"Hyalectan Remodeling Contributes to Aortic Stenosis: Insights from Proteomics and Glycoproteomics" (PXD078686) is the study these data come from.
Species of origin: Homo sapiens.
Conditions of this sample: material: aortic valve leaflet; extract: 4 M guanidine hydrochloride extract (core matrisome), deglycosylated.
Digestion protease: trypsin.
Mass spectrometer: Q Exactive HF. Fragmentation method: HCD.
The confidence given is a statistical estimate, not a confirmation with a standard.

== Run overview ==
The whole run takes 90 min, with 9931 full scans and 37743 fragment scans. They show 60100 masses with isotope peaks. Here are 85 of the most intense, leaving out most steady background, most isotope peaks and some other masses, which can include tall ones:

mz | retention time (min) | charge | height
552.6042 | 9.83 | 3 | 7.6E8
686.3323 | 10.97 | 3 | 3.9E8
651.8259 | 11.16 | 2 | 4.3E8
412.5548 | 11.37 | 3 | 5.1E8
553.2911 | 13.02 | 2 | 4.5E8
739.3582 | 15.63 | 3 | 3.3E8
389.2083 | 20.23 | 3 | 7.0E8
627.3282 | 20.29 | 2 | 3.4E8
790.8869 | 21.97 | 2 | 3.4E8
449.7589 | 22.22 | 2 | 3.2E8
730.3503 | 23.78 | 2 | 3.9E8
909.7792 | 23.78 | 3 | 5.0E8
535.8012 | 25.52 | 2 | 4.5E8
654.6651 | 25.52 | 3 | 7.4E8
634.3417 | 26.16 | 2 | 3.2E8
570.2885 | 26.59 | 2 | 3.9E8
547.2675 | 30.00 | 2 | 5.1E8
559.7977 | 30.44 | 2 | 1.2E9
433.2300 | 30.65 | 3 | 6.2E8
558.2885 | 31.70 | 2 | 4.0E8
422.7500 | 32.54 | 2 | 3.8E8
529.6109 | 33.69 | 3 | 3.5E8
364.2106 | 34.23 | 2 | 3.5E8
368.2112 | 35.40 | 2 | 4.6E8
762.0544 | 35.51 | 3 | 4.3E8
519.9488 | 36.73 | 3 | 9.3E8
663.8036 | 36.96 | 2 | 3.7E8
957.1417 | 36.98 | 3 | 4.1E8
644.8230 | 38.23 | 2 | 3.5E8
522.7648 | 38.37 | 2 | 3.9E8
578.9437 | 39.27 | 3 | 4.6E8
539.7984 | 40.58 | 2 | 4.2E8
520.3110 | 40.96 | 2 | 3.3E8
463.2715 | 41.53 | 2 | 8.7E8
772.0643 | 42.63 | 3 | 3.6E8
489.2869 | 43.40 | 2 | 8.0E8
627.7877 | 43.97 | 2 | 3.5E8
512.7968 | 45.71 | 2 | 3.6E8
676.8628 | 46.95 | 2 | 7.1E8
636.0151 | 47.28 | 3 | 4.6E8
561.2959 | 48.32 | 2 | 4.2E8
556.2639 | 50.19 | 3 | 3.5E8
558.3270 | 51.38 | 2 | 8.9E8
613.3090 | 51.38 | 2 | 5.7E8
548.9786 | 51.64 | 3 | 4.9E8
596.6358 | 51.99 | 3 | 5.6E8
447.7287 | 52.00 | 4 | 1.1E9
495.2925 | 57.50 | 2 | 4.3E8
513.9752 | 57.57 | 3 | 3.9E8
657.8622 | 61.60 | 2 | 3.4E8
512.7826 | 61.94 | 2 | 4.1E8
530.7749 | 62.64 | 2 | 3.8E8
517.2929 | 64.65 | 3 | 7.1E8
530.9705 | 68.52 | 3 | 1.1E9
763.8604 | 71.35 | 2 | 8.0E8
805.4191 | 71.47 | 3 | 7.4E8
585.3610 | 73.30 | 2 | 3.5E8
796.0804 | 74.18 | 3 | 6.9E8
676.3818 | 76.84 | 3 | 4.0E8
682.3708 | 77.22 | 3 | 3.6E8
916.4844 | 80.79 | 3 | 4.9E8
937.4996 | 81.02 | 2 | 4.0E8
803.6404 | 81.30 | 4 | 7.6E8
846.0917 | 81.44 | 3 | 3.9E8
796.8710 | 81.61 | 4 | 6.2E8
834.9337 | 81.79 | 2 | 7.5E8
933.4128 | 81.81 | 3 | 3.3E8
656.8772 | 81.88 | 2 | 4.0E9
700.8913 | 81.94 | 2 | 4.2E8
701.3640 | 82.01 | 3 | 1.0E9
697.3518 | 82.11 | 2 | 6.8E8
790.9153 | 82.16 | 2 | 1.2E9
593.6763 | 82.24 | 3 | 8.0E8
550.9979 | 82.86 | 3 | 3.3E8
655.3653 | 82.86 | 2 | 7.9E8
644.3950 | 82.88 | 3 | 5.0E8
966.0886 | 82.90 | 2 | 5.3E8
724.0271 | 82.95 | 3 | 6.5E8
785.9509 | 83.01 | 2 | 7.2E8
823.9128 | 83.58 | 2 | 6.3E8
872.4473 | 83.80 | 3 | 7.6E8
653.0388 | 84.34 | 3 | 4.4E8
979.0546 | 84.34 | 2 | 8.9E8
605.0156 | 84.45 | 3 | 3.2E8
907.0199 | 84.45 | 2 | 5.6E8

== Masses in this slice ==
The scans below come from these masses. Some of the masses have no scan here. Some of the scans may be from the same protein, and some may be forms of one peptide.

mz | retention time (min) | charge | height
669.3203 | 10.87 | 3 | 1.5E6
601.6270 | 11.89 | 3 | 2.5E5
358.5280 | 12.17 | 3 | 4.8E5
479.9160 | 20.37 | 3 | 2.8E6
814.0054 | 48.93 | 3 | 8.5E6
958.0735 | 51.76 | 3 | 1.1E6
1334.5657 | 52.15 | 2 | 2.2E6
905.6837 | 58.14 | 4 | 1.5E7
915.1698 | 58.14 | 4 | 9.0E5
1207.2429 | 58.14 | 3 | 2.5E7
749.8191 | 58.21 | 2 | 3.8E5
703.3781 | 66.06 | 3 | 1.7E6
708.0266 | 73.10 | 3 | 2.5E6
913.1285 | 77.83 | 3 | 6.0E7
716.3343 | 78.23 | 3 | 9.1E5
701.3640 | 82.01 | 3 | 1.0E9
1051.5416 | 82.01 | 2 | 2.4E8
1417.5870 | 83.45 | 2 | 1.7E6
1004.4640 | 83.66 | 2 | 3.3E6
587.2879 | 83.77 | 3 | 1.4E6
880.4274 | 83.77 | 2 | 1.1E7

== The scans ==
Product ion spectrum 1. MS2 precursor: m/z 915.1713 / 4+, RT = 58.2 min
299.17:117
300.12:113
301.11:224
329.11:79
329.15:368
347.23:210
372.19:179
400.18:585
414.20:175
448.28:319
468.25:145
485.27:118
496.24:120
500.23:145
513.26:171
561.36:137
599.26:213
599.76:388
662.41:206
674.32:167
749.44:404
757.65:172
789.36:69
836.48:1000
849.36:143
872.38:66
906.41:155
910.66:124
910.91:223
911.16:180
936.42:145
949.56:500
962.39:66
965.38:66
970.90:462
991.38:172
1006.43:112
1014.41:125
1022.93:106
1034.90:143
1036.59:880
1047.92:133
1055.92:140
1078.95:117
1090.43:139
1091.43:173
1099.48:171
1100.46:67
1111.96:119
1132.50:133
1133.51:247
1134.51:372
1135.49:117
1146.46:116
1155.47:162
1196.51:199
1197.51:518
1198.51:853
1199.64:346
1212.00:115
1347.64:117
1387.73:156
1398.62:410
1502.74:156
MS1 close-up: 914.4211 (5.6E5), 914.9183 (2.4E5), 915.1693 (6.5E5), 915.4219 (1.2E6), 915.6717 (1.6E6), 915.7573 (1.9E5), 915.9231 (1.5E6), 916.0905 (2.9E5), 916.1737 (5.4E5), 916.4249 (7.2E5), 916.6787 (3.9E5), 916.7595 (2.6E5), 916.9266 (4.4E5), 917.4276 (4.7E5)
Fragment matches:
299.17 → int(NAL)
301.11 → int(DNA)
329.15 → b3
347.23 → y3
372.19 → a4
400.18 → b4
414.20 → int(DNAL)
448.28 → y4
485.27 → a5
496.24 → b5-NH3
513.26 → b5
561.36 → y5
662.41 → y6
749.44 → y7
836.48 → y8
910.66 → parent-H2O++++
910.91 → parent-NH3++++
949.56 → y9
1036.59 → y10
1199.64 → y11
1387.73 → y13
1502.74 → y14
Sequence: VDNALQSGNSQESVTEQDSKDSTYSLSSTLTLSK with a potassium ion in place of a proton (+37.956 Da); the site is not settled, 40%
Protein: Immunoglobulin kappa light chain (P0DOX7) (or a close relative), if the peptide is right

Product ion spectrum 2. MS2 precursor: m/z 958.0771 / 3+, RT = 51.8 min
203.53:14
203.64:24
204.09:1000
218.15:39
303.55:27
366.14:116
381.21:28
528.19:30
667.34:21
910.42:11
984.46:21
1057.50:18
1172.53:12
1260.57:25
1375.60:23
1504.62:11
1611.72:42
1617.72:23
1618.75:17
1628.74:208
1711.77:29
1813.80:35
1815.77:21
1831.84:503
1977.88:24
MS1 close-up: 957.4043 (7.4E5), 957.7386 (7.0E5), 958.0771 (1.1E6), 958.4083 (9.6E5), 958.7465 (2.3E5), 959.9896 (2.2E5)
Fragment matches:
204.09 → HexNAc oxonium
218.15 → y2
366.14 → HexHexNAc oxonium
381.21 → y3
528.19 → Hex2HexNAc oxonium
667.34 → y6
910.42 → y8
1057.50 → y9
1172.53 → y10
1628.74 → Y0
1831.84 → Y1
1977.88 → Y1+Fuc
Sequence: VDLEDFEN(HexNAc3Hex3Fuc1)NTAYAK as its M+2 isotope, 90%
Protein: Microfibril-associated glycoprotein 4 (MFAP4, P55083)

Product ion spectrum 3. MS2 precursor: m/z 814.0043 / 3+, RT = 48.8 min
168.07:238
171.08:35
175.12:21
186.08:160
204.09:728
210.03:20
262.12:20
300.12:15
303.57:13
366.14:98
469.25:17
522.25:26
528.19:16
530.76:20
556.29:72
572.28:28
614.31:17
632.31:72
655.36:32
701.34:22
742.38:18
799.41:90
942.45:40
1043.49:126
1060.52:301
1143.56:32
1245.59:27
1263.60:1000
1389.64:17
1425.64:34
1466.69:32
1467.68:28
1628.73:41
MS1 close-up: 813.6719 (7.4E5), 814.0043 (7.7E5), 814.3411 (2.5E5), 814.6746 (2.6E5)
Fragment matches:
168.07 → HexNAc-2H2O oxonium
175.12 → y1
186.08 → HexNAc-H2O oxonium
204.09 → HexNAc oxonium
262.12 → b2
366.14 → HexHexNAc oxonium
469.25 → y3
528.19 → Hex2HexNAc oxonium
530.76 → Y0++
556.29 → y4
632.31 → Y1++
655.36 → y5
742.38 → y6
799.41 → y7
1060.52 → Y0
1263.60 → Y1
1466.69 → Y2
1628.73 → Y3
Sequence: FN(HexNAc2Hex6)GSVSFFR as its M+1 isotope, 90%
Protein: Microfibril-associated glycoprotein 4 (MFAP4, P55083)

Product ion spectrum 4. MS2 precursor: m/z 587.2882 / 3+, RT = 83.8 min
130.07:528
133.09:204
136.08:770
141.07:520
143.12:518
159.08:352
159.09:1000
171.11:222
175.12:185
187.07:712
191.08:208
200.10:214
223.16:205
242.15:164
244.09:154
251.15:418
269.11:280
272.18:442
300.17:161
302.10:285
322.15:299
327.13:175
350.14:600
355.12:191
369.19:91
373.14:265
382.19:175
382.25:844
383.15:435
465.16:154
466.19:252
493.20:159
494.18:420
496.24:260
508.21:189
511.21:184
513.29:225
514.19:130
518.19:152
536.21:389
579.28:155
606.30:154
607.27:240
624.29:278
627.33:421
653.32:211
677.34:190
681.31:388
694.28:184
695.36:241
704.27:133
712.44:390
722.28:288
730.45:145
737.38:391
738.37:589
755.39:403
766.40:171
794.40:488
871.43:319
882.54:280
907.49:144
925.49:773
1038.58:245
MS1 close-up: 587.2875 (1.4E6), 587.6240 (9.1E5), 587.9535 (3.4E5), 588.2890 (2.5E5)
Fragment matches:
136.08 → immonium Y
159.08 → a2
159.09 → immonium W
187.07 → b2
244.09 → b3
302.10 → int(DGE)
355.12 → b4-H2O
373.14 → b4
382.19 → int(MHL)
382.25 → y3
383.15 → int(NMH)
465.16 → int(DGEY)
496.24 → int(NMHL)
511.21 → int(QNMH)
513.29 → y4
518.19 → b5-H2O
627.33 → y5
694.28 → a6
704.27 → b6-H2O
722.28 → b6
738.37 → y6-NH3
755.39 → y6
925.49 → y8
1038.58 → y9
Sequence: ADGEYWLGLQNMHLL, 99%
Protein: Microfibril-associated glycoprotein 4 (MFAP4, P55083)

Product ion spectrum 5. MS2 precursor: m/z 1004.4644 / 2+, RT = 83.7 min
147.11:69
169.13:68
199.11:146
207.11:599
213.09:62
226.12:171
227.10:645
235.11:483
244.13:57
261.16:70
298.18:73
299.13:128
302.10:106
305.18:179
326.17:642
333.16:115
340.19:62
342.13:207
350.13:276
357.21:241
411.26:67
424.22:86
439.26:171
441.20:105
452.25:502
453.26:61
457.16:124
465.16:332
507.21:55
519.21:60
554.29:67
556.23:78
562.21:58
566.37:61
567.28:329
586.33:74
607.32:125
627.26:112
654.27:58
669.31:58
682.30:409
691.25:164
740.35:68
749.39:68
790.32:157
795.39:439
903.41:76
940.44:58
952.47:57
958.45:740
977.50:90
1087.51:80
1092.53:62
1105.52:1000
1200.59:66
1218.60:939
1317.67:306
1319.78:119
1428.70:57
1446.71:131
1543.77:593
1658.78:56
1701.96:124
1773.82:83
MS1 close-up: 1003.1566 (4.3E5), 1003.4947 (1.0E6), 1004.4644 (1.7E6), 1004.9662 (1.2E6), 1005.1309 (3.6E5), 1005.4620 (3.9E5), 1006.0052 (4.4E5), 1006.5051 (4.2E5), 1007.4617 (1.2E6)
Fragment matches:
147.11 → y1
199.11 → int(PE-CO)
207.11 → a2
213.09 → int(DP)
227.10 → int(PE)
235.11 → b2
261.16 → int(LF)
302.10 → int(ADD)
305.18 → y3
326.17 → int(PEV)
342.13 → int(DPE)
350.13 → b3
424.22 → int(LFY)
439.26 → int(PEVL)
441.20 → int(DPEV)
452.25 → y4
457.16 → int(DDPE)
465.16 → b4
507.21 → int(YLDD)
562.21 → b5
567.28 → y5
682.30 → y6
691.25 → b6
749.39 → int(PEVLFY)
790.32 → b7
795.39 → y7
903.41 → b8
940.44 → y8-H2O
958.45 → y8
1087.51 → y9-H2O
1105.52 → y9
1200.59 → y10-H2O
1218.60 → y10
1317.67 → y11
1428.70 → y12-H2O
1446.71 → y12
1543.77 → y13
1658.78 → y14
1773.82 → y15
Sequence: YADDPEVLFYLDDFGTK, 99%
Protein: Collagen alpha-6(VI) chain (COL6A6, A6NMZ7)

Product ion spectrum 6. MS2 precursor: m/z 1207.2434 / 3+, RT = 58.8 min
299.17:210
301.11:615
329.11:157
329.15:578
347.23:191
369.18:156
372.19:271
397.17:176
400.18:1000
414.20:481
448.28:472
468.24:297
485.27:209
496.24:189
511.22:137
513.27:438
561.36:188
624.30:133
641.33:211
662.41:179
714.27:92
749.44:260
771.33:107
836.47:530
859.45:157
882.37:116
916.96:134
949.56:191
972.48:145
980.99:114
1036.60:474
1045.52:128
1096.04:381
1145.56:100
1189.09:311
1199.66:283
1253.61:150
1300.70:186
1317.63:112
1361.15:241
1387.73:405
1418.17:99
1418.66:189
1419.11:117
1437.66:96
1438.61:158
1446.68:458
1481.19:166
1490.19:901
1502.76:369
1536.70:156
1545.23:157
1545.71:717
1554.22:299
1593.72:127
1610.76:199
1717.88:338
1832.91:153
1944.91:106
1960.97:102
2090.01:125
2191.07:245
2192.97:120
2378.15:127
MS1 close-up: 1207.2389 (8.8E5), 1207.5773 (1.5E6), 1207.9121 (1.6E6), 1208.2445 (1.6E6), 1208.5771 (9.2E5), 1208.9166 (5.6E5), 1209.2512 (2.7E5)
Fragment matches:
299.17 → int(NAL)
301.11 → int(DNA)
329.15 → b3
347.23 → y3
372.19 → a4
400.18 → b4
414.20 → int(DNAL)
448.28 → y4
485.27 → a5
496.24 → b5-NH3
513.27 → b5
561.36 → y5
624.30 → b6-NH3
641.33 → b6
662.41 → y6
749.44 → y7
836.47 → y8
859.45 → y16++
916.96 → y17++
949.56 → y9
972.48 → y18-NH3++
980.99 → y18++
1036.60 → y10
1045.52 → y19++
1096.04 → y20++
1145.56 → y21++
1189.09 → y22++
1199.66 → y11
1253.61 → y23++
1300.70 → y12
1317.63 → y24++
1361.15 → y25++
1387.73 → y13
1418.17 → y26++
1418.66 → y26++ iso1
1437.66 → y27-H2O++
1446.68 → y27++
1481.19 → y28-H2O++
1490.19 → y28++
1502.76 → y14
1545.23 → y29-H2O++
1545.71 → y29-NH3++
1554.22 → y29++
1610.76 → y30++
1717.88 → y16
1832.91 → y17
1960.97 → y18
2090.01 → y19
2191.07 → y20
Sequence: VDNALQSGNSQESVTEQDSKDSTYSLSSTLTLSK, 99%
Protein: Immunoglobulin kappa light chain (P0DOX7) (or a close relative)

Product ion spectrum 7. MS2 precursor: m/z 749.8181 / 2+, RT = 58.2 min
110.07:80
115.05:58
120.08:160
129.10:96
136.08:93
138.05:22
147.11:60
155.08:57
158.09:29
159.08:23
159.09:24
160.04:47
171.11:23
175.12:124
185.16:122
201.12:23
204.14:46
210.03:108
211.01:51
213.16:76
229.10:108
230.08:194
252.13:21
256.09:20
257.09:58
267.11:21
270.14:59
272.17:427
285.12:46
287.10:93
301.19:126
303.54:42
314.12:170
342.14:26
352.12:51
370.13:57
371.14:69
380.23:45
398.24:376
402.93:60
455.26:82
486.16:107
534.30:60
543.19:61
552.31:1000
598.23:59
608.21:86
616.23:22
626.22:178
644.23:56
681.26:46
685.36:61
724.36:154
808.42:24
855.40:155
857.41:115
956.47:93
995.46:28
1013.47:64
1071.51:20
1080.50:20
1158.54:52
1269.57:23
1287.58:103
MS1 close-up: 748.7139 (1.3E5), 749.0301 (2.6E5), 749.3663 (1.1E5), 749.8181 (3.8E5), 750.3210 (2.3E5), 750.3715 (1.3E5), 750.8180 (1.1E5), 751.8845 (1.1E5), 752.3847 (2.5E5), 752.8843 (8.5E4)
Fragment matches:
115.05 → int(GG)
129.10 → y1-H2O
147.11 → y1
155.08 → int(PG)
159.08 → int(GT)
171.11 → int(IG)
204.14 → y2
229.10 → a2
230.08 → int(GGD)
252.13 → int(PGP)
257.09 → b2
287.10 → int(GGDG)
301.19 → y3
314.12 → b3
371.14 → b4
380.23 → y4-H2O
398.24 → y4
455.26 → y5
486.16 → b5
543.19 → b6
552.31 → y6
626.22 → b7-H2O
644.23 → b7
724.36 → y8
855.40 → y9
995.46 → y11-H2O
1013.47 → y11
Sequence: C(pyrocam)IGGDGTMGDPGPPGK, 75%
Protein: Collagen alpha-6(VI) chain (COL6A6, A6NMZ7), if the peptide is right

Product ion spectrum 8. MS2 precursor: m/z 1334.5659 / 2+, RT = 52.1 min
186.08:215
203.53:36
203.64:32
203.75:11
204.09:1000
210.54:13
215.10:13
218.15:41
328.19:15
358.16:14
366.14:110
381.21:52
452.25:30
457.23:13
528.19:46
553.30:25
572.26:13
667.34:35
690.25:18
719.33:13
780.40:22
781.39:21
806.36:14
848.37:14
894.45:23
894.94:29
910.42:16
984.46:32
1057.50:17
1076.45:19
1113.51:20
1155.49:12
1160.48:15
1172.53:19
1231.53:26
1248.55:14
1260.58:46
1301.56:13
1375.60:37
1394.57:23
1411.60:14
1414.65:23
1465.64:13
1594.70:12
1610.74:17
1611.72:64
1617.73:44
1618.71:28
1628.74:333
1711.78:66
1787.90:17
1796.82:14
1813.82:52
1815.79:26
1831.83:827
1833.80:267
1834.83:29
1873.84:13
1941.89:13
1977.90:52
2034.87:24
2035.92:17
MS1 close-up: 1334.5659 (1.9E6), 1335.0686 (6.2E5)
Fragment matches:
186.08 → HexNAc-H2O oxonium
204.09 → HexNAc oxonium
215.10 → b2
218.15 → y2
328.19 → b3
358.16 → int(DLE)
366.14 → HexHexNAc oxonium
381.21 → y3
452.25 → y4
457.23 → b4
528.19 → Hex2HexNAc oxonium
553.30 → y5
572.26 → b5
667.34 → y6
719.33 → b6
781.39 → y7
848.37 → b7
910.42 → y8
1057.50 → y9
1076.45 → b9
1155.49 → y10-NH3
1160.48 → b10-NH3
1172.53 → y10
1231.53 → b11-NH3
1248.55 → b11
1301.56 → y11
1394.57 → b12-NH3
1411.60 → b12
1414.65 → y12
1628.74 → Y0
1831.83 → Y1
1977.90 → Y1+Fuc
Sequence: VDLEDFEN(HexNAc2Hex3Fuc1)NTAYAK as its M+1 isotope, 90%
Protein: Microfibril-associated glycoprotein 4 (MFAP4, P55083)

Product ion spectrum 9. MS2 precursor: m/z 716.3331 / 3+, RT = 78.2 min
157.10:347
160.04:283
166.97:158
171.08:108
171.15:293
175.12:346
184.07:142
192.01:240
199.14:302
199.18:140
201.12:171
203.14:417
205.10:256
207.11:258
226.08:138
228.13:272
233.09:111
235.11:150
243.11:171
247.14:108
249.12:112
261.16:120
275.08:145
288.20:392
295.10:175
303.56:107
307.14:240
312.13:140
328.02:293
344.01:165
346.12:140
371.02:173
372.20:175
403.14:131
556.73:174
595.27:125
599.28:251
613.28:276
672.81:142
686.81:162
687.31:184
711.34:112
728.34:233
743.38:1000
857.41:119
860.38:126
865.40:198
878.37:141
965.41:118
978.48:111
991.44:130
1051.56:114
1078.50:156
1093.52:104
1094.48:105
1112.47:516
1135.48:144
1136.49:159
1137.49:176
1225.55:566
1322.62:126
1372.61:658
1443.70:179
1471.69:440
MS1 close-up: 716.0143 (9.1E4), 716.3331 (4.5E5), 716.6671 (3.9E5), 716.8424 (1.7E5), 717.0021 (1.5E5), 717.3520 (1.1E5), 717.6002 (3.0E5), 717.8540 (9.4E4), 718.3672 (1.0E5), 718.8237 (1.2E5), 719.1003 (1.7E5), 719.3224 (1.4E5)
Fragment matches:
203.14 → y2
207.11 → a2
235.11 → b2
346.12 → int(NC(cam)A)
403.14 → int(QNC(cam))
556.73 → b9++
613.28 → b10++
686.81 → b11++
687.31 → b11++ iso1
1112.47 → b9
1225.55 → b10
1372.61 → b11
1443.70 → a12
1471.69 → b12
Sequence: FSTFDRDQDLFVQNC(cam)AAL, 90%
Protein: Microfibril-associated glycoprotein 4 (MFAP4, P55083)

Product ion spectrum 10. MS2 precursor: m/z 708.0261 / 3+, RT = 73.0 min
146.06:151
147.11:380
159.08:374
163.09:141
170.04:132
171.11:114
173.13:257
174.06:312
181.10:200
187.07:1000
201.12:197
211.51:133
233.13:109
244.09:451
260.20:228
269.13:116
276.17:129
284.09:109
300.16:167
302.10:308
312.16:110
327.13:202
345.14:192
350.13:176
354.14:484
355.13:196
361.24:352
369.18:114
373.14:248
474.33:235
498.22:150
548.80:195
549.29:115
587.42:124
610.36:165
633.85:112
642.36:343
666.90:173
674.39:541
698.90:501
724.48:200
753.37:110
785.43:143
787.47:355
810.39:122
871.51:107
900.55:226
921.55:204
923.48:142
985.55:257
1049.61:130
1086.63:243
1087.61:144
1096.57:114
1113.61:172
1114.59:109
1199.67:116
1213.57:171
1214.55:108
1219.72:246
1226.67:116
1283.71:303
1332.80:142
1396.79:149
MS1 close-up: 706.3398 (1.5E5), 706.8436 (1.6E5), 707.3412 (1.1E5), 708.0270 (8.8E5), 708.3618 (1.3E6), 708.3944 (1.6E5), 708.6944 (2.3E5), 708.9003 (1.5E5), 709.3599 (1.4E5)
Compared with scan 4, this peptide measures about 362.21 Da heavier. The peaks in common include scan 4's b2, b3 and b4.
Fragment matches:
147.11 → y1
159.08 → a2
171.11 → int(LG)
187.07 → b2
244.09 → b3
260.20 → y2
284.09 → int(DGE-H2O)
302.10 → int(DGE)
345.14 → a4
350.13 → int(GEY)
354.14 → int(YW(kyn))
355.13 → b4-H2O
361.24 → y3
373.14 → b4
474.33 → y4
548.80 → y9-NH3++
587.42 → y5
610.36 → y11-CH4SO++
633.85 → y11-NH3++
642.36 → y11++
666.90 → y12-CH4SO++
698.90 → y12++
724.48 → y6
785.43 → y13-NH3++
871.51 → y7
921.55 → y8-CH4SO
985.55 → y8
1049.61 → y9-CH4SO
1096.57 → y9-NH3
1113.61 → y9
1219.72 → y11-CH4SO
1283.71 → y11
1332.80 → y12-CH4SO
1396.79 → y12
Sequence: ADGEYW(kyn)LGLQNM(ox)HLLTLK, 90%
Protein: Microfibril-associated glycoprotein 4 (MFAP4, P55083)

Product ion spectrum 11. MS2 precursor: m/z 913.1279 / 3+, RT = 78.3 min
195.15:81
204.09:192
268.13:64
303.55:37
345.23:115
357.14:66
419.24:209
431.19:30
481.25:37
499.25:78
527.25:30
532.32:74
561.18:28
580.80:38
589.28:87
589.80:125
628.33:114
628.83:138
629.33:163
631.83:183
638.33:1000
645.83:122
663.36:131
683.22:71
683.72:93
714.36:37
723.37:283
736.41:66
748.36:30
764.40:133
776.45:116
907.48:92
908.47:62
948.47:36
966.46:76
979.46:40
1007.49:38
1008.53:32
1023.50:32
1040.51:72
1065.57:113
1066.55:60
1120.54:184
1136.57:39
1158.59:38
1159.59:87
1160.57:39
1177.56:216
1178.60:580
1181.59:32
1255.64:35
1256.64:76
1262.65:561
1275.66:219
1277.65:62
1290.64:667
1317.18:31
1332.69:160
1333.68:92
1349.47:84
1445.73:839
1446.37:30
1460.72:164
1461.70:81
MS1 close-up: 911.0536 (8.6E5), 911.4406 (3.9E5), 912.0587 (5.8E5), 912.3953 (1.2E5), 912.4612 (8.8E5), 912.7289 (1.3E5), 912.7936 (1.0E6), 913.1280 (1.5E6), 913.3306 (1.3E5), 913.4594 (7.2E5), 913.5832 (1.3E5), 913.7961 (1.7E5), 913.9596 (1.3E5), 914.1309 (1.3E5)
Fragment matches: none
Sequence: no confident match

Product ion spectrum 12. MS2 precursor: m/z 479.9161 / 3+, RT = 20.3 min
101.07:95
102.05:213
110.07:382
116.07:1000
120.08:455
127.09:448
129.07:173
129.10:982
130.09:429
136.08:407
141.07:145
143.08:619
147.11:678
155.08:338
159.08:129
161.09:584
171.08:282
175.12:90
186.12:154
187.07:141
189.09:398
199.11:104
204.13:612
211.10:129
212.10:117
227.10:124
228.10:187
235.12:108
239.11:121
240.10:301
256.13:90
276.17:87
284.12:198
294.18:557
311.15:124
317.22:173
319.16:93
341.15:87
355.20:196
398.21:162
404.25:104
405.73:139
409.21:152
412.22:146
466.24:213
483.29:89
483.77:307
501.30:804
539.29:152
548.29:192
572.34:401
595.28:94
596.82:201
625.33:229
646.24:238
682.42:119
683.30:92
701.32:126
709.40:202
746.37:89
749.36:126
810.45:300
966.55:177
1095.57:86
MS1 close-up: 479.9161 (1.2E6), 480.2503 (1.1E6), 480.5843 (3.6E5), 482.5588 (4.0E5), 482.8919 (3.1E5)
Fragment matches:
102.05 → immonium E
110.07 → immonium H
127.09 → int(GP-CO)
129.10 → y1-H2O
130.09 → y1-NH3
141.07 → int(TG-H2O)
147.11 → y1
155.08 → int(GP)
159.08 → int(TG)
161.09 → a2
171.08 → b2-H2O
186.12 → y2-H2O
187.07 → int(EG)
189.09 → b2
199.11 → int(PE-CO)
204.13 → y2
227.10 → int(PE)
228.10 → b3-H2O
239.11 → int(TH)
256.13 → int(TGP)
284.12 → int(GPE)
317.22 → y3
341.15 → int(GPEG)
355.20 → y7++
398.21 → y12+++
404.25 → y4
405.73 → y8++
483.29 → y5-H2O
483.77 → y10++
501.30 → y5
539.29 → y11-H2O++
548.29 → y11++
572.34 → y6
596.82 → y12++
625.33 → y13++
709.40 → y7
810.45 → y8
1095.57 → y11
Sequence: STGPEGVTHAPSLGK, 99%
Protein: Fibulin-2 (FBLN2, P98095)

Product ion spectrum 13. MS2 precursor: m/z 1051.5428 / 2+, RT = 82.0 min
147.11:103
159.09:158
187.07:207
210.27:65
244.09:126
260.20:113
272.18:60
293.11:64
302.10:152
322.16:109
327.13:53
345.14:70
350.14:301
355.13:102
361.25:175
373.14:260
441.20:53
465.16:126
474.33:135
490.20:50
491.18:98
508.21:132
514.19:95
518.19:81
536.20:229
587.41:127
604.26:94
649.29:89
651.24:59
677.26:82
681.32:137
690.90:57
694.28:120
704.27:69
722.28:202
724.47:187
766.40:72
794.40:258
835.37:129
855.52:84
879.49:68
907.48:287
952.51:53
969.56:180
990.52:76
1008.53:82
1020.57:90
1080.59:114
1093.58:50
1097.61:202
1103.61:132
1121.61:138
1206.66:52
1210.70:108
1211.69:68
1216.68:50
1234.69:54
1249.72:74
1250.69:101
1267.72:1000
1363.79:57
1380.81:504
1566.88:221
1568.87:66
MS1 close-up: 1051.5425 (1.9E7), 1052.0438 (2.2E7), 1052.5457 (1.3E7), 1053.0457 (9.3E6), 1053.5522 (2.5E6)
Against scan 4, the neutral mass is about 342.23 Da heavier. Recurring here: that scan's b2, b3, b4 and b6. Shifted by that mass: that scan's y3 to 724.47 (y6 here), y4 to 855.52 (y7 here), y5 to 969.56 (y8 here), y6 to 1097.61 (y9 here), y8 to 1267.72 (y11 here).
Fragment matches:
147.11 → y1
159.09 → immonium W
187.07 → b2
244.09 → b3
260.20 → y2
293.11 → int(EY)
302.10 → int(DGE)
345.14 → a4
355.13 → b4-H2O
361.25 → y3
373.14 → b4
465.16 → int(DGEY)
474.33 → y4
518.19 → b5-H2O
536.20 → b5
587.41 → y5
690.90 → y12++
694.28 → a6
704.27 → b6-H2O
722.28 → b6
724.47 → y6
835.37 → b7
855.52 → y7
969.56 → y8
1080.59 → y9-NH3
1097.61 → y9
1210.70 → y10
1249.72 → y11-H2O
1250.69 → y11-NH3
1267.72 → y11
1363.79 → y12-NH3
1380.81 → y12
1566.88 → y13
Sequence: ADGEYWLGLQNMHLLTLK, 99%
Protein: Microfibril-associated glycoprotein 4 (MFAP4, P55083)

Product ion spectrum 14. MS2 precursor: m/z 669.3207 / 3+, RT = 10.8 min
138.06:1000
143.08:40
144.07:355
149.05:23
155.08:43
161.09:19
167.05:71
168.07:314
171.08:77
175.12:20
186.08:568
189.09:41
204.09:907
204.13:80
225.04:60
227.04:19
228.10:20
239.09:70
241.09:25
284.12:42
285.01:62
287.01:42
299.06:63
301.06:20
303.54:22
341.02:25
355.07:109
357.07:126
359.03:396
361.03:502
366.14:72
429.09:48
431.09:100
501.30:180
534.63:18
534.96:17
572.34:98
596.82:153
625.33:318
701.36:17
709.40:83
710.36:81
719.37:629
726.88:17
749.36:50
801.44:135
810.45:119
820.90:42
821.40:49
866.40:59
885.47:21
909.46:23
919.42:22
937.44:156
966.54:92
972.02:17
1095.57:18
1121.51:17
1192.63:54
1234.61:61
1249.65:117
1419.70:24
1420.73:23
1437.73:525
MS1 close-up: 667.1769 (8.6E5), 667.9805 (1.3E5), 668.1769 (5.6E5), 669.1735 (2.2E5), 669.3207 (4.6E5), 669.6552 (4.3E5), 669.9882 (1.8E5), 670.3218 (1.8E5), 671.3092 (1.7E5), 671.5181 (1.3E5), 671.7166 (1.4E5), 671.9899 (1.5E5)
Fragment matches:
138.06 → HexNAc fragment oxonium
144.07 → HexNAc fragment oxonium
155.08 → int(GP)
161.09 → a2
168.07 → HexNAc-2H2O oxonium
171.08 → b2-H2O
186.08 → HexNAc-H2O oxonium
189.09 → b2
204.09 → HexNAc oxonium
204.13 → y2
228.10 → b3-H2O
284.12 → int(GPE)
366.14 → HexHexNAc oxonium
501.30 → y5
572.34 → y6
596.82 → y12++
625.33 → y13++
709.40 → y7
719.37 → Y0++
810.45 → y8
820.90 → Y1++
821.40 → Y1++ iso1
866.40 → b9
919.42 → b10-H2O
937.44 → b10
966.54 → y10
1095.57 → y11
1121.51 → b12
1192.63 → y12
1234.61 → b13
1249.65 → y13
1437.73 → Y0
Sequence: STGPEGVTHAPSLGK plus O-linked sugar of composition HexNAc2Hex1 (+568.212 Da), site not determined, 90%
Protein: Fibulin-2 (FBLN2, P98095)

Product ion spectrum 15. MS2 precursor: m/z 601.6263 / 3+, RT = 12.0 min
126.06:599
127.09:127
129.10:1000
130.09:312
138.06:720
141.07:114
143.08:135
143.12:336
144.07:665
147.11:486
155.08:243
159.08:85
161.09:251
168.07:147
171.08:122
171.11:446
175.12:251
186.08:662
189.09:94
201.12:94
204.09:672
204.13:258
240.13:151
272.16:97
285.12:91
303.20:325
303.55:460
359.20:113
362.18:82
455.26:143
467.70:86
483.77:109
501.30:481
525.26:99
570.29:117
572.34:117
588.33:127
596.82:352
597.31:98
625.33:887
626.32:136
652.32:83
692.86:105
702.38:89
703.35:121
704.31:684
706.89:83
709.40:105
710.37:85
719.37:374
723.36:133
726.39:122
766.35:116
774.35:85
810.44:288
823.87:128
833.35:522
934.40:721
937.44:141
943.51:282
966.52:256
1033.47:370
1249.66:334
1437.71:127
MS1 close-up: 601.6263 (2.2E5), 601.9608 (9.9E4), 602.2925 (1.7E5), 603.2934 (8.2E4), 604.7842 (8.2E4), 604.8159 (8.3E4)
Fragment matches:
127.09 → int(GP-CO)
129.10 → y1-H2O
130.09 → y1-NH3
138.06 → HexNAc fragment oxonium
141.07 → int(TG-H2O)
143.12 → int(LG-CO)
144.07 → HexNAc fragment oxonium
147.11 → y1
155.08 → int(GP)
159.08 → int(TG)
161.09 → a2
168.07 → HexNAc-2H2O oxonium
171.08 → b2-H2O
171.11 → int(LG)
186.08 → HexNAc-H2O oxonium
189.09 → b2
201.12 → int(VT)
204.09 → HexNAc oxonium
204.13 → y2
455.26 → y9++
483.77 → y10++
501.30 → y5
572.34 → y6
596.82 → y12++
625.33 → y13++
709.40 → y7
719.37 → Y0++
810.44 → y8
937.44 → b10
966.52 → y10
1249.66 → y13
1437.71 → Y0
Sequence: STGPEGVTHAPSLGK, carrying O-linked sugar of composition HexNAc1Hex1 (+365.132 Da) at an undetermined site, 90%
Protein: Fibulin-2 (FBLN2, P98095)

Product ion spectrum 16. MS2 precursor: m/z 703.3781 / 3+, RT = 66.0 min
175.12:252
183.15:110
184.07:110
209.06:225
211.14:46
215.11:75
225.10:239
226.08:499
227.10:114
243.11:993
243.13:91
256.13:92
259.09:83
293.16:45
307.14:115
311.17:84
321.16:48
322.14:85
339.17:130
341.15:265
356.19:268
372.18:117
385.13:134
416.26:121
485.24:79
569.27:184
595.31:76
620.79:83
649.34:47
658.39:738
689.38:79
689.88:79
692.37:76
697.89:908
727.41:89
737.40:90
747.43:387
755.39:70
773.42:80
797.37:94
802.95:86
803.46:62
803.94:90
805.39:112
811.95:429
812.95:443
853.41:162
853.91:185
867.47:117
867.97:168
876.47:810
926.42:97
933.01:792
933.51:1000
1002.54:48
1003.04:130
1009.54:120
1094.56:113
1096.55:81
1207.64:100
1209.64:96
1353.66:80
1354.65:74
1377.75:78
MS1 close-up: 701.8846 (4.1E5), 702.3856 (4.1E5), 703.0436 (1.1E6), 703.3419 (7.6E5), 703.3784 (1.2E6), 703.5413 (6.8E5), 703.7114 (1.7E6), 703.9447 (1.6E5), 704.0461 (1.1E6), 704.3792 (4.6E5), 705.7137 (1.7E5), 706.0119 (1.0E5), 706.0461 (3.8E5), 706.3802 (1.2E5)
Fragment matches:
175.12 → y1
215.11 → a3
225.10 → b3-H2O
226.08 → b3-NH3
227.10 → int(EP)
243.11 → b3
243.13 → int(LE)
259.09 → int(EE)
339.17 → b4-NH3
356.19 → b4
372.18 → int(LEE)
485.24 → b5
747.43 → y13++
802.95 → y14-H2O++
811.95 → y14++
867.47 → y15-H2O++
867.97 → y15-NH3++
876.47 → y15++
933.01 → y16++
933.51 → y16++ iso1
1009.54 → y18-H2O++
Sequence: AGNLEEPSDQEPRLLLAVR as its M+1 isotope, 90%
Protein: UBX domain-containing protein 10 (UBXN10, Q96LJ8)

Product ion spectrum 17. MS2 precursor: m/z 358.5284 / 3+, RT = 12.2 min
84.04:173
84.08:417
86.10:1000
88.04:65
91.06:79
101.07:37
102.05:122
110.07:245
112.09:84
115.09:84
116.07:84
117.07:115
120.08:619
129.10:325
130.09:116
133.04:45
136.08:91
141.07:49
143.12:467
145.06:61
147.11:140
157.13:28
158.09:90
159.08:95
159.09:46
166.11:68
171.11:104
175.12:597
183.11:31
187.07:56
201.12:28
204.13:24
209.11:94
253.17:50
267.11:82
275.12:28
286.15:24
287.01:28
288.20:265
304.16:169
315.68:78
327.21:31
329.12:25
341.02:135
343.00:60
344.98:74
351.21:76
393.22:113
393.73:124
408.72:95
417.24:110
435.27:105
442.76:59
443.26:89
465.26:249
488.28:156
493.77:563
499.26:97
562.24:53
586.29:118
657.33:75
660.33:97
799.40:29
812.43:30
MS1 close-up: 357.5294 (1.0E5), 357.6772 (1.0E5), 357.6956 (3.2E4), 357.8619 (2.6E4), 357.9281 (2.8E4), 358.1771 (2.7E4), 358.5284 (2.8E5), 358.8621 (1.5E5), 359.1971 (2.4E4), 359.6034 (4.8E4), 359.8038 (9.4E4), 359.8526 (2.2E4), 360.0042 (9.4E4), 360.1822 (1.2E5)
Fragment matches:
84.04 → immonium E-H2O
86.10 → immonium L/I
88.04 → immonium D
102.05 → immonium E
112.09 → immonium R-NH3
117.07 → a2
145.06 → b2
158.09 → y1-NH3
175.12 → y1
286.15 → y2-H2O
304.16 → y2
327.21 → int(GIR)
408.72 → y7++
417.24 → y3
465.26 → y8++
488.28 → y4
493.77 → y9++
586.29 → b6
657.33 → b7
660.33 → y6
Sequence: SGIRGDALER, 99%
Protein: Microfibril-associated glycoprotein 4 (MFAP4, P55083)

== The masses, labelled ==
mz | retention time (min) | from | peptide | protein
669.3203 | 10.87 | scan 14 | STGPEGVTHAPSLGK, carrying O-linked sugar of composition HexNAc2Hex1 (+568.212 Da) at an undetermined site | FBLN2
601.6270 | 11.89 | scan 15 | STGPEGVTHAPSLGK plus O-linked sugar of composition HexNAc1Hex1 (+365.132 Da), site not determined | FBLN2
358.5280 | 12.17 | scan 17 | SGIRGDALER | MFAP4
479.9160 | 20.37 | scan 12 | STGPEGVTHAPSLGK | FBLN2
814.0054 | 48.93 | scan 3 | FN(HexNAc2Hex6)GSVSFFR as its M+1 isotope | MFAP4
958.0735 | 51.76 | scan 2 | VDLEDFEN(HexNAc3Hex3Fuc1)NTAYAK as its M+2 isotope | MFAP4
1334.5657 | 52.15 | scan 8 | VDLEDFEN(HexNAc2Hex3Fuc1)NTAYAK as its M+1 isotope | MFAP4
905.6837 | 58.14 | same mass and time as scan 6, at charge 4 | VDNALQSGNSQESVTEQDSKDSTYSLSSTLTLSK | Immunoglobulin kappa light chain (P0DOX7) (or a close relative)
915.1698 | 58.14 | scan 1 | VDNALQSGNSQESVTEQDSKDSTYSLSSTLTLSK + a potassium ion in place of a proton (+37.956 Da) (site open) (only a guess) | Immunoglobulin kappa light chain (P0DOX7) (or a close relative), if the peptide is right
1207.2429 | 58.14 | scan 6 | VDNALQSGNSQESVTEQDSKDSTYSLSSTLTLSK | Immunoglobulin kappa light chain (P0DOX7) (or a close relative)
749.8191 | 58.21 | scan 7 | C(pyrocam)IGGDGTMGDPGPPGK (uncertain) | COL6A6, if the peptide is right
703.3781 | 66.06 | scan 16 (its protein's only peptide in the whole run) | AGNLEEPSDQEPRLLLAVR as its M+1 isotope | UBXN10 (rests on one peptide)
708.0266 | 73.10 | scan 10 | ADGEYW(kyn)LGLQNM(ox)HLLTLK | MFAP4
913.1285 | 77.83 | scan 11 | unassigned | -
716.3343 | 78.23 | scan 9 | FSTFDRDQDLFVQNC(cam)AAL | MFAP4
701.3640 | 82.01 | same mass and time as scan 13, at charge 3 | ADGEYWLGLQNMHLLTLK | MFAP4
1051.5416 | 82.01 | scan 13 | ADGEYWLGLQNMHLLTLK | MFAP4
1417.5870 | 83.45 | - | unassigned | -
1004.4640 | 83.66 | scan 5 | YADDPEVLFYLDDFGTK | COL6A6
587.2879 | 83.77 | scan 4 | ADGEYWLGLQNMHLL | MFAP4
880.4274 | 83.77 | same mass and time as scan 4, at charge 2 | ADGEYWLGLQNMHLL | MFAP4

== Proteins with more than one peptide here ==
- Scans 2, 3, 4, 8, 9, 10, 13 and 17: 6 peptides of Microfibril-associated glycoprotein 4 (MFAP4, P55083). These scans cover residues 23-32, 86-94, 106-123, 130-143 and 185-202 of its 255 residues.